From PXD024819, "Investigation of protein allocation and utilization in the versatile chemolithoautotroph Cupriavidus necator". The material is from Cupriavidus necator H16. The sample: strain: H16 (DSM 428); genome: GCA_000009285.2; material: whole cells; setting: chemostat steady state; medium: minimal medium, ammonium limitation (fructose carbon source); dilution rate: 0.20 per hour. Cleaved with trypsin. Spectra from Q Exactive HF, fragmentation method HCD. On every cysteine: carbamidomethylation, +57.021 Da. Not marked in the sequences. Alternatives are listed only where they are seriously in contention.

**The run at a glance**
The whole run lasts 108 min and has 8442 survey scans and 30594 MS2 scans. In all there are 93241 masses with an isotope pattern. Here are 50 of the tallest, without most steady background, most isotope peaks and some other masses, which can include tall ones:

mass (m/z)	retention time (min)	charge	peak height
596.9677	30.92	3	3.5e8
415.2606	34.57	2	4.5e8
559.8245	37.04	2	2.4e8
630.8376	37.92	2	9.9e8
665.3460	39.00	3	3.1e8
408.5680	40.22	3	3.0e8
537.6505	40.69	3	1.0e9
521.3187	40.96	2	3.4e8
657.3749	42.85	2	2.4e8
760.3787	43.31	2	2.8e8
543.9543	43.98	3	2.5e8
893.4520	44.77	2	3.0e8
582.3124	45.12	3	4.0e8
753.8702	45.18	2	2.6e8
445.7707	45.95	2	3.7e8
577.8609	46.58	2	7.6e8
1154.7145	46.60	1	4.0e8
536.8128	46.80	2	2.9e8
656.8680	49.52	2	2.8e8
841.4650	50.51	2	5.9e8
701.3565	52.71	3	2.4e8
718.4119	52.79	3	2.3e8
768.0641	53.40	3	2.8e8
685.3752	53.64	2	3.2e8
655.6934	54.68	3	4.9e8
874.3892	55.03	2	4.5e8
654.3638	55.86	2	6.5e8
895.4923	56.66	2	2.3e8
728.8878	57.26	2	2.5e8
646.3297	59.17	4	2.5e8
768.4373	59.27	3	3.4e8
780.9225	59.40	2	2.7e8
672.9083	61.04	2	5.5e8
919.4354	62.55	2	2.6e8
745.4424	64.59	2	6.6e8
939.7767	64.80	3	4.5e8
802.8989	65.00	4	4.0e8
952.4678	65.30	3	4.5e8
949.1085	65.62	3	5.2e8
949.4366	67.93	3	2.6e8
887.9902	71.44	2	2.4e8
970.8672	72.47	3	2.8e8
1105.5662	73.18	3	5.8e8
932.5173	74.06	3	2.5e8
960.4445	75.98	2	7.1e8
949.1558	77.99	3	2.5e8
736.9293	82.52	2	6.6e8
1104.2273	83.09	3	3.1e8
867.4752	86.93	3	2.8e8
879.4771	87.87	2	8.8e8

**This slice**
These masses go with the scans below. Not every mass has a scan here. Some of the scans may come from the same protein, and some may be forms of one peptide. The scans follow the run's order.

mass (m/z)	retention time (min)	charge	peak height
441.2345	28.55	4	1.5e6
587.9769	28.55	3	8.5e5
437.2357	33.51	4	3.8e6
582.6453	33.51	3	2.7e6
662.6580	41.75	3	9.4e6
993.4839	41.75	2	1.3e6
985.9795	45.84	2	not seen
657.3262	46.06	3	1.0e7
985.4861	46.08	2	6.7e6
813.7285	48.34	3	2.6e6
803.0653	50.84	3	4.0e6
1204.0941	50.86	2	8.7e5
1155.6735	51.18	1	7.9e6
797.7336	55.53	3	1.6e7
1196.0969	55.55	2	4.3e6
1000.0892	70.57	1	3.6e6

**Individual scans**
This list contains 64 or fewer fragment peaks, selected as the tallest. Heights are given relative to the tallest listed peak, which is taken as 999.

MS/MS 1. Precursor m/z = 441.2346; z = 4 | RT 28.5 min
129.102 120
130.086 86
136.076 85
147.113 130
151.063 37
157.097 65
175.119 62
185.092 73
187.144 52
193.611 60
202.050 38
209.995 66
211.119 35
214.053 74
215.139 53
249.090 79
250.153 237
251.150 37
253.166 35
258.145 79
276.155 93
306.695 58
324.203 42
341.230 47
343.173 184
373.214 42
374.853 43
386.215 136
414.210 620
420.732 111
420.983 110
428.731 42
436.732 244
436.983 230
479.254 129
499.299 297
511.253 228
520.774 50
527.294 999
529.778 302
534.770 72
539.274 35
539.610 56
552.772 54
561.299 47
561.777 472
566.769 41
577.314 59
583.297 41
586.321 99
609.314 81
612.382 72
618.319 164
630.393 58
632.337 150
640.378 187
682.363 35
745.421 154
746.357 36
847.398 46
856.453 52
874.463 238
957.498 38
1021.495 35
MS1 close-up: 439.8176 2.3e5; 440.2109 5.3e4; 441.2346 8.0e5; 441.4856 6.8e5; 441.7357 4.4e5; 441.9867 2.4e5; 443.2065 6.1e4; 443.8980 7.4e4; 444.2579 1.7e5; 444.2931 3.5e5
Sequence: ARDALLTM[+15.9949]ELAREEK (prob. 0.99)
Protein: Transcription termination/antitermination protein NusA (nusA, Q0K9B8)
Peak labels:
527.294 b5
414.210 b4
561.777 y9++
529.778 y9-CH4SO++
499.299 a5
436.732 p-H2O++++
874.463 y7
436.983 p-NH3++++
511.253 y8++
640.378 b6
343.173 b3
618.319 y10++
745.421 y6
632.337 y5
386.215 a4
147.113 y1
479.254 y8-CH4SO++
129.102 y1-H2O
586.321 y10-CH4SO++
276.155 y2
130.086 y1-NH3
609.314 y10-H2O++
258.145 y2-H2O
249.090 TM[+15.9949] internal
612.382 a6
539.610 b14+++ 13C
552.772 y9-H2O++
215.139 LT internal
187.144 LT-CO internal
856.453 y7-H2O
341.230 LAR internal
561.299 y4
374.853 y9+++
428.731 y7-H2O++
373.214 y6++
957.498 y8-CH4SO
1021.495 y8
211.119 b2-NH3
539.274 b14+++

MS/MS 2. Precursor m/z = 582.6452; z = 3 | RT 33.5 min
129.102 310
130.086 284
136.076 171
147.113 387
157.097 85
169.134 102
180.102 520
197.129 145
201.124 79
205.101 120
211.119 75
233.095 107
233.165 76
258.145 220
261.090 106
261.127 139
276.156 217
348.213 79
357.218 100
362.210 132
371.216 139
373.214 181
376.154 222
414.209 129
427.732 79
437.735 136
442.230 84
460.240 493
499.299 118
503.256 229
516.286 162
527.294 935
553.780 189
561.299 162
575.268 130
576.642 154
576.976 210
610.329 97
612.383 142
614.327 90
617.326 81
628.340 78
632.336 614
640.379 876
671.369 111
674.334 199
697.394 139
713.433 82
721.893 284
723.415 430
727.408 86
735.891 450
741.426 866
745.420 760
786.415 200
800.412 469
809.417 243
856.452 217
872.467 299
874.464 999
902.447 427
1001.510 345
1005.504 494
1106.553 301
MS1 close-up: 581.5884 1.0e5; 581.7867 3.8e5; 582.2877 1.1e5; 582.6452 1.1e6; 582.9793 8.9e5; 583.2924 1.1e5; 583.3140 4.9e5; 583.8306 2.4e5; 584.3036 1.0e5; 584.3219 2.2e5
Compared with scan 1, this peptide measures about 16.00 Da lighter. The peaks in common include scan 1's b6, y1, y2, y4, y5, y6, y6++ and y7. Moved by the same mass, divided by the ion's charge: that scan's y8 to 1005.504, y8++ to 503.256, y9++ to 553.780.
Sequence: ARDALLTMELAREEK (prob. 0.99)
Protein: Transcription termination/antitermination protein NusA (nusA, Q0K9B8)
Peak labels:
874.464 y7
527.294 b5
640.379 b6
741.426 b7
745.420 y6
632.336 y5
1005.504 y8
800.412 b14++
735.891 b13++
723.415 b7-H2O
147.113 y1
1001.510 b9
129.102 y1-H2O
1106.553 y9
872.467 b8
130.086 y1-NH3
503.256 y8++
258.145 y2-H2O
856.452 y7-H2O
276.156 y2
576.976 p-NH3+++
553.780 y9++
373.214 y6++
561.299 y4
576.642 p-H2O+++
612.383 a6
371.216 b7++
437.735 y7++
362.210 b7-H2O++
414.209 b4
205.101 TM-CO internal
499.299 a5
671.369 b12++
233.095 TM internal
261.090 ME internal
614.327 y5-H2O
727.408 y6-H2O
713.433 a7
427.732 b8-H2O++
211.119 b2-NH3

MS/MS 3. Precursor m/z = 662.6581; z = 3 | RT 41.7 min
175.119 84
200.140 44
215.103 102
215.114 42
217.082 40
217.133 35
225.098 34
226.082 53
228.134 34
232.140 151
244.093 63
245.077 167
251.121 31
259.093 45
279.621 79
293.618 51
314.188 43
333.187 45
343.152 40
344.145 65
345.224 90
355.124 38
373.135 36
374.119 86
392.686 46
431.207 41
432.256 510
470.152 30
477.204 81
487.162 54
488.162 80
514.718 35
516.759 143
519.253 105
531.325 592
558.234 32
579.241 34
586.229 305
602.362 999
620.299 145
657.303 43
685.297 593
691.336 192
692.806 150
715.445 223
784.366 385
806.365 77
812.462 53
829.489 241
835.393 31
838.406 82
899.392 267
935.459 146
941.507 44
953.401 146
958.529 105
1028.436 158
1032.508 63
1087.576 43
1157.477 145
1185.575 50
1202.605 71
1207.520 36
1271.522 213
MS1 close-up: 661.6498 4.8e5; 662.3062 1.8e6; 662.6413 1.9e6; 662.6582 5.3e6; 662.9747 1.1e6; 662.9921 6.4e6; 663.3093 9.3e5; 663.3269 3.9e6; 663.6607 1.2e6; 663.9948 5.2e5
Sequence: HSM[+15.9949]DVVVDEENLAVSIGR (prob. 0.99)
Protein: Transcription termination/antitermination protein NusA (nusA, Q0K9B8)
Peak labels:
602.362 y6
685.297 b6
531.325 y5
432.256 y4
784.366 b7
586.229 b5
899.392 b8
829.489 y8
715.445 y7
1271.522 b11
245.077 DE internal
1028.436 b9
232.140 y2
692.806 b12++
1157.477 b10
958.529 y9
215.103 DV internal
345.224 y3
374.119 DEE internal
175.119 y1
488.162 DEEN internal
1202.605 y11
344.145 VDE internal
244.093 EN internal
487.162 b4
812.462 y8-NH3
226.082 EN-H2O internal
293.618 b5++
1185.575 y11-NH3
392.686 b7++
259.093 EE internal
200.140 NL-CO internal
941.507 y9-NH3
1087.576 y10
657.303 a6
215.114 y2-NH3
343.152 b6++
217.082 DE-CO internal
355.124 EEN-H2O internal
373.135 EEN internal
1207.520 b11-CH4SO
514.718 b9++
225.098 b2
228.134 NL internal
579.241 b10++
558.234 a5
835.393 b8-CH4SO

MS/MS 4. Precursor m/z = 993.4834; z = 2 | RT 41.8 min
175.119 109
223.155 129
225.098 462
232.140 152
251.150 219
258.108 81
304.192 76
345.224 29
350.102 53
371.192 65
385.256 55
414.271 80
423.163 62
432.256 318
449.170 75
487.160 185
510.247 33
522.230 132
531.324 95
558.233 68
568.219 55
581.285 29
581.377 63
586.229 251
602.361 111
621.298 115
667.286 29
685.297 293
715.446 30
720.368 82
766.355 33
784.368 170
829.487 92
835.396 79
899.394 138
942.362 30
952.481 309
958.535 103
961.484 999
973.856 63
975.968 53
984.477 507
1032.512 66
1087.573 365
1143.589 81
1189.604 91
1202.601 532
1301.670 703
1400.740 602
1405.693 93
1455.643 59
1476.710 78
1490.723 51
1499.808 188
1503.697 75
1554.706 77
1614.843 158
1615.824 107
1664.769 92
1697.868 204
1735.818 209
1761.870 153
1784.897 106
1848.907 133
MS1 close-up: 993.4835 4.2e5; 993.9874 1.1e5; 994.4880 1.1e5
The same neutral mass as scan 3, in a different charge state and at about the same time. The peaks in common include that scan's y4, y5, y6, y7, y8, y9, y10 and y11.
Sequence: HSM[+15.9949]DVVVDEENLAVSIGR (prob. 0.99)
Protein: Transcription termination/antitermination protein NusA (nusA, Q0K9B8)
Peak labels:
961.484 p-CH4SO++
1301.670 y12
1400.740 y13
1202.601 y11
984.477 p-H2O++
225.098 b2
1087.573 y10
432.256 y4
685.297 b6
586.229 b5
1697.868 y16-CH4SO
1499.808 y14
487.160 b4
784.368 b7
1614.843 y15
1761.870 y16
232.140 y2
899.394 b8
1848.907 y17
522.230 b5-CH4SO
621.298 b6-CH4SO
602.361 y6
175.119 y1
1784.897 y17-CH4SO
958.535 y9
531.324 y5
829.487 y8
720.368 b7-CH4SO
835.396 b8-CH4SO
1554.706 b14
449.170 SM[+15.9949]DV internal
558.233 a5
423.163 b4-CH4SO
1455.643 b13
568.219 b5-H2O
350.102 SM[+15.9949]D internal
766.355 b7-H2O
715.446 y7
345.224 y3
667.286 b6-H2O

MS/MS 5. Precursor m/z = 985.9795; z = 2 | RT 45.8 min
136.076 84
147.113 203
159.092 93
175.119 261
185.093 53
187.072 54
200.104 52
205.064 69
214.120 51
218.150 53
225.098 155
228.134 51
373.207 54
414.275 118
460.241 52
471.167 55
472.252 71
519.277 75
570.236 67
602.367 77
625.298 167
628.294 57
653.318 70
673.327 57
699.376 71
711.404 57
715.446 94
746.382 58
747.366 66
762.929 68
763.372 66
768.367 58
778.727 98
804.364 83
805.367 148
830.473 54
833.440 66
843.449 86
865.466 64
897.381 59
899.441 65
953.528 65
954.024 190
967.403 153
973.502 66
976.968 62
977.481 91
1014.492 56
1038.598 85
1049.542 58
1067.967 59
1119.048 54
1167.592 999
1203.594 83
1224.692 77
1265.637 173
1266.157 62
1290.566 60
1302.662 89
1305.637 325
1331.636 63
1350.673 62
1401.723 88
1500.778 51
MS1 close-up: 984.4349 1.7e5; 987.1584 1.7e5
Relative to scan 4, the neutral mass is about 15.01 Da lighter. Shared peaks include that scan's b2, y1, y6 and y7.
Sequence: HSMDVVVDEEN[+0.9840]LAVSIGR (prob. 0.98)
Protein: Transcription termination/antitermination protein NusA (nusA, Q0K9B8)
Peak labels:
175.119 y1
225.098 b2
805.367 b15-NH3++
715.446 y7
977.481 p-NH3++
1302.662 y12
1401.723 y13
1203.594 y11
602.367 y6
570.236 b5
976.968 p-H2O++
768.367 b7
471.167 b4
830.473 y8
1500.778 y14

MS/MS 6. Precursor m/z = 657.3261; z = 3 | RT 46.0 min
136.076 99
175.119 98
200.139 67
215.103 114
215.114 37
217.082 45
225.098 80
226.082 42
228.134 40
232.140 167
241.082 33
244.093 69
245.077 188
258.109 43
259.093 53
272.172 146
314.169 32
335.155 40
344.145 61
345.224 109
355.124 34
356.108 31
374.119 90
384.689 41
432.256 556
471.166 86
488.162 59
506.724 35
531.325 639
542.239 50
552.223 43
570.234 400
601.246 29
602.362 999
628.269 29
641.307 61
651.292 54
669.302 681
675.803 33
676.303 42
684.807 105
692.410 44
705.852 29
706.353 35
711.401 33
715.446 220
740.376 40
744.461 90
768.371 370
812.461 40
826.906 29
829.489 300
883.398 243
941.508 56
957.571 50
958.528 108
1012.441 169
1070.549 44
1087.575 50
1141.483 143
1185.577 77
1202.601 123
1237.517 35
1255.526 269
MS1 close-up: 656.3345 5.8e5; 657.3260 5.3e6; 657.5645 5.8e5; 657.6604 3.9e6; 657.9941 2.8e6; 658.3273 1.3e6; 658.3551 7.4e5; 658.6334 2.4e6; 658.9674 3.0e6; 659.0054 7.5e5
Relative to scan 5, the neutral mass is about 0.99 Da lighter. Shared peaks include that scan's b2, b4, b5, b7, y1, y6 and y7. Moved by the same mass: that scan's y8 to 829.489, y11 to 1202.601.
Sequence: HSMDVVVDEENLAVSIGR (prob. 0.99)
Protein: Transcription termination/antitermination protein NusA (nusA, Q0K9B8)
Peak labels:
602.362 y6
669.302 b6
531.325 y5
432.256 y4
570.234 b5
768.371 b7
829.489 y8
1255.526 b11
883.398 b8
715.446 y7
245.077 DE internal
1012.441 b9
232.140 y2
1141.483 b10
1202.601 y11
215.103 DV internal
345.224 y3
958.528 y9
684.807 b12++
175.119 y1
374.119 DEE internal
471.166 b4
225.098 b2
1185.577 y11-NH3
244.093 EN internal
200.139 NL-CO internal
641.307 a6
344.145 VDE internal
488.162 DEEN internal
941.508 y9-NH3
651.292 b6-H2O
259.093 EE internal
542.239 a5
1087.575 y10
217.082 DE-CO internal
1070.549 y10-NH3
552.223 b5-H2O
676.303 b12-H2O++ 13C
226.082 EN-H2O internal
384.689 b7++
812.461 y8-NH3
228.134 NL internal
335.155 b6++
740.376 a7
215.114 y2-NH3
506.724 b9++
1237.517 b11-H2O
675.803 b12-H2O++
241.082 EE-H2O internal
314.169 DVV internal
356.108 DEE-H2O internal
628.269 b11++

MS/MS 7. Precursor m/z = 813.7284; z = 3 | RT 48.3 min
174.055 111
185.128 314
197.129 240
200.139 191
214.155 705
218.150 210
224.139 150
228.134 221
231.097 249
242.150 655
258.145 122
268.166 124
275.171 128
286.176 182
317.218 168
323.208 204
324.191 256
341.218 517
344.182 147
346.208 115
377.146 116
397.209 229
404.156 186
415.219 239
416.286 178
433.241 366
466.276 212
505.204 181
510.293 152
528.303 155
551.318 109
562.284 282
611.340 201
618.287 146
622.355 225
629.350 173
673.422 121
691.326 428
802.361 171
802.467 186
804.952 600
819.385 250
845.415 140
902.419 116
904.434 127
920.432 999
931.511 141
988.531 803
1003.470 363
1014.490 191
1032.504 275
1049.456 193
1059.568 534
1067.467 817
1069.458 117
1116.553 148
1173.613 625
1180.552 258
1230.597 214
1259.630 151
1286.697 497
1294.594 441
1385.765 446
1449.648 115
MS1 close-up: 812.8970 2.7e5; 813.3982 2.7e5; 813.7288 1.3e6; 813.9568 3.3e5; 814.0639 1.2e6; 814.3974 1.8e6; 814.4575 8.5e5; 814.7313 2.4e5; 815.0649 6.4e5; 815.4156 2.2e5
Sequence: LATELTGW[+31.9898]QINIM[+15.9949]TQEESAQK (prob. 0.85) / another sequence or form (prob. 0.15)
Protein: Transcription termination/antitermination protein NusA (nusA, Q0K9B8)
Peak labels:
920.432 y8
1067.467 y9
214.155 QI-CO internal
242.150 QI internal
341.218 INI internal
1294.594 y11
691.326 y6
433.241 y4
1003.470 y9-CH4SO
185.128 b2
562.284 y5
1032.504 b9
1180.552 y10
819.385 y7
231.097 TE internal
415.219 b4
397.209 b4-H2O
228.134 IN internal
1230.597 y11-CH4SO
611.340 b6-H2O
1049.456 y9-H2O
1014.490 b9-H2O
200.139 IN-CO internal
404.156 GW[+31.9898]Q internal
286.176 b3
505.204 TGW[+31.9898]Q internal
629.350 b6
802.361 y7-NH3
528.303 b5
510.293 b5-H2O
1259.630 b11
1116.553 y10-CH4SO
344.182 TEL internal
275.171 y2
904.434 b8
268.166 b3-H2O
258.145 y2-NH3
902.419 y8-H2O
377.146 TGW[+31.9898] internal
346.208 y3

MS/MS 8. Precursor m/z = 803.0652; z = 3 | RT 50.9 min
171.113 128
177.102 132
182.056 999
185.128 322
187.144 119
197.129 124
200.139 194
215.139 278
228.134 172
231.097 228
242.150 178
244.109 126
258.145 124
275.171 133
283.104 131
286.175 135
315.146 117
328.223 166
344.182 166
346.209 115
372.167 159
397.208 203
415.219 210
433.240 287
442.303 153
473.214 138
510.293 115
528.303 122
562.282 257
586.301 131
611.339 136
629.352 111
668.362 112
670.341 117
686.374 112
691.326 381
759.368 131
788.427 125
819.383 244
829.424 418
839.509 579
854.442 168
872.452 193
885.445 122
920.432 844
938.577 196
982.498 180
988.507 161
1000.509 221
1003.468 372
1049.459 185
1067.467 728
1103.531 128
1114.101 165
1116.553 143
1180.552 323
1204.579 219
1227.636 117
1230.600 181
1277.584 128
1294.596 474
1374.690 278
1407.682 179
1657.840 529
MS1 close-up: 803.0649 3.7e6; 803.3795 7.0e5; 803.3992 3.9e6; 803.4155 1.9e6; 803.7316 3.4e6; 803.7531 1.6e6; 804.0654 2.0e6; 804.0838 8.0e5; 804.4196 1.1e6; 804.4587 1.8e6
Compared with scan 7, the neutral mass is about 31.99 Da lighter. The peaks in common include scan 7's y4, y5, y6, y7, y8, y9, y10 and y11. Moved by the same mass: that scan's b8 to 872.452, b9 to 1000.509, b11 to 1227.636.
Sequence: LATELTGWQINIM[+15.9949]TQEESAQK (prob. 0.99)
Protein: Transcription termination/antitermination protein NusA (nusA, Q0K9B8)
Peak labels:
920.432 y8
1067.467 y9
1294.596 y11
691.326 y6
1003.468 y9-CH4SO
1180.552 y10
185.128 b2
433.240 y4
215.139 LT internal
562.282 y5
819.383 y7
231.097 TE internal
1000.509 b9
415.219 b4
397.208 b4-H2O
200.139 IN-CO internal
872.452 b8
1049.459 y9-H2O
1230.600 y11-CH4SO
982.498 b9-H2O
1407.682 y12
242.150 QI internal
228.134 IN internal
854.442 b8-H2O
344.182 TEL internal
372.167 GWQ internal
1116.553 y10-CH4SO
473.214 TGWQ internal
611.339 b6-H2O
286.175 b3
275.171 y2
759.368 y13-H2O++
244.109 GW internal
258.145 y2-NH3
197.129 LT-H2O internal
528.303 b5
187.144 LT-CO internal
1227.636 b11
315.146 WQ internal
346.209 y3
510.293 b5-H2O
686.374 b7
668.362 b7-H2O
629.352 b6

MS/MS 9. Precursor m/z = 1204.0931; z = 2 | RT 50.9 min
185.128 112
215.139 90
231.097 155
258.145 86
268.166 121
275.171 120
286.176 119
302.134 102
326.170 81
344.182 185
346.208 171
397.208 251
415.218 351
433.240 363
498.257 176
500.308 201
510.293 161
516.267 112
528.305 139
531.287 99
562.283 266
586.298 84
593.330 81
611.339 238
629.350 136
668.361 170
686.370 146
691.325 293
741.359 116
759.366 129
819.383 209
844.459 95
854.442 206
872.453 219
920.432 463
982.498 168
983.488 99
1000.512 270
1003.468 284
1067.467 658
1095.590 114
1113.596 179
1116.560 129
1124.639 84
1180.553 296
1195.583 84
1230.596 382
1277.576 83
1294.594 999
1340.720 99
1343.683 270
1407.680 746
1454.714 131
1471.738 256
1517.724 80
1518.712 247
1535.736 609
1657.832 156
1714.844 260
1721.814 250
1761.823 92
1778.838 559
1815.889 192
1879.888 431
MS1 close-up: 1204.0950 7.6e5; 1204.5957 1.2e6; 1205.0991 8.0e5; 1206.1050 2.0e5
The same neutral mass as scan 8, in a different charge state and at about the same time. Recurring here: scan 8's y5, y6, y7, y8, y9, y10, y11 and y12.
Sequence: LATELTGWQINIM[+15.9949]TQEESAQK (prob. 0.99)
Protein: Transcription termination/antitermination protein NusA (nusA, Q0K9B8)
Peak labels:
1294.594 y11
1407.680 y12
1067.467 y9
1535.736 y13
1778.838 y15
920.432 y8
1879.888 y16
1230.596 y11-CH4SO
433.240 y4
415.218 b4
1180.553 y10
691.325 y6
1003.468 y9-CH4SO
1000.512 b9
1343.683 y12-CH4SO
562.283 y5
1714.844 y15-CH4SO
1471.738 y13-CH4SO
397.208 b4-H2O
1721.814 y14
1518.712 y13-NH3
611.339 b6-H2O
872.453 b8
819.383 y7
854.442 b8-H2O
500.308 a5
1815.889 y16-CH4SO
344.182 TEL internal
1113.596 b10
346.208 y3
668.361 b7-H2O
982.498 b9-H2O
510.293 b5-H2O
231.097 TE internal
686.370 b7
528.305 b5
629.350 b6
759.366 y13-H2O++
1116.560 y10-CH4SO
268.166 b3-H2O
275.171 y2
286.176 b3
1095.590 b10-H2O
185.128 b2
302.134 ATE internal
1340.720 b12
983.488 b9-NH3
844.459 a8
1761.823 y15-NH3
215.139 LT internal
258.145 y2-NH3
1195.583 p-NH3++
1277.576 y11-NH3
326.170 TEL-H2O internal
1517.724 y13-H2O

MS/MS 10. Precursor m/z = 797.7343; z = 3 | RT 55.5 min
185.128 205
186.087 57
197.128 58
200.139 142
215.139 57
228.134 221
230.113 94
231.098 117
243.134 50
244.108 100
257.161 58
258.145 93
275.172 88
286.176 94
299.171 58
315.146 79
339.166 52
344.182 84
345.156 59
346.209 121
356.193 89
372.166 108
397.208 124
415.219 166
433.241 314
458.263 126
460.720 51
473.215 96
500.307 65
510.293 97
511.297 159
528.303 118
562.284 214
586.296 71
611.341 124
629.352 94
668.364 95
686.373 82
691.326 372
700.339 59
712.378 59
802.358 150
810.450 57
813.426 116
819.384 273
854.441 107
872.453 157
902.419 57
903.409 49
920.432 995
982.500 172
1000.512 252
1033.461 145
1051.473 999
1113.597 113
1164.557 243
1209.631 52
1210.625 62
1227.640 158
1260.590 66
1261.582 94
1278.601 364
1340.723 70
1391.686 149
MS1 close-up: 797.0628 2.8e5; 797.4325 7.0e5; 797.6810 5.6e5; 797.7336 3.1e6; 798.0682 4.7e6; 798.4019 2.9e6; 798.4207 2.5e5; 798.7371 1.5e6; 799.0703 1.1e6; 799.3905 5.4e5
Against scan 9, this peptide measures about 15.99 Da lighter. Shared peaks include scan 9's b12, y2, y3, y4, y5, y6, y7 and y8. Shifted by that mass: scan 9's y9 to 1051.473, y10 to 1164.557, y11 to 1278.601, y12 to 1391.686.
Sequence: LATELTGWQINIMTQEESAQK (prob. 0.99)
Protein: Transcription termination/antitermination protein NusA (nusA, Q0K9B8)
Peak labels:
1051.473 y9
920.432 y8
691.326 y6
1278.601 y11
433.241 y4
819.384 y7
1000.512 b9
1164.557 y10
228.134 IN internal
562.284 y5
185.128 b2
982.500 b9-H2O
415.219 b4
1227.640 b11
872.453 b8
802.358 y7-NH3
1391.686 y12
1033.461 y9-H2O
200.139 IN-CO internal
397.208 b4-H2O
611.341 b6-H2O
346.209 y3
528.303 b5
231.098 TE internal
1113.597 b10
372.166 GWQ internal
854.441 b8-H2O
244.108 GW internal
510.293 b5-H2O
473.215 TGWQ internal
668.364 b7-H2O
1261.582 y11-NH3
230.113 TQ internal
629.352 b6
286.176 b3
258.145 y2-NH3
356.193 QIN internal
275.172 y2
344.182 TEL internal
686.373 b7
315.146 WQ internal
1340.723 b12
1260.590 y11-H2O
500.307 a5
1210.625 b11-H2O 13C
345.156 TGW internal
197.128 LT-H2O internal
257.161 y2-H2O
215.139 LT internal
902.419 y8-H2O
1209.631 b11-H2O
460.720 y8++
243.134 EL internal
903.409 y8-NH3

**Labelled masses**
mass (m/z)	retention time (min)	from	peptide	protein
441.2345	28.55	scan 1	ARDALLTM[+15.9949]ELAREEK	nusA
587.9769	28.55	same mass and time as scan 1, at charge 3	ARDALLTM[+15.9949]ELAREEK	nusA
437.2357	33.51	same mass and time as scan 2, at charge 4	ARDALLTMELAREEK	nusA
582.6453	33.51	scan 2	ARDALLTMELAREEK	nusA
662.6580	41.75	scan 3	HSM[+15.9949]DVVVDEENLAVSIGR	nusA
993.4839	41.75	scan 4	HSM[+15.9949]DVVVDEENLAVSIGR	nusA
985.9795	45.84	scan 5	HSMDVVVDEEN[+0.9840]LAVSIGR	nusA
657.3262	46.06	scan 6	HSMDVVVDEENLAVSIGR	nusA
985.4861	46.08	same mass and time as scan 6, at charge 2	HSMDVVVDEENLAVSIGR	nusA
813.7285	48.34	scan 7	LATELTGW[+31.9898]QINIM[+15.9949]TQEESAQK	nusA
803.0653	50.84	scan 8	LATELTGWQINIM[+15.9949]TQEESAQK	nusA
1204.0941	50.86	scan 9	LATELTGWQINIM[+15.9949]TQEESAQK	nusA
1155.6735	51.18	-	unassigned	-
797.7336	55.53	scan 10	LATELTGWQINIMTQEESAQK	nusA
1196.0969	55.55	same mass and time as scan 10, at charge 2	LATELTGWQINIMTQEESAQK	nusA
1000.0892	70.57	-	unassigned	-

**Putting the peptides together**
- Scans 1, 2, 3, 4, 5, 6, 7, 8, 9 and 10: 3 peptides of Transcription termination/antitermination protein NusA (nusA, Q0K9B8). These scans cover residues 305-322, 329-349 and 412-426 of its 491 residues.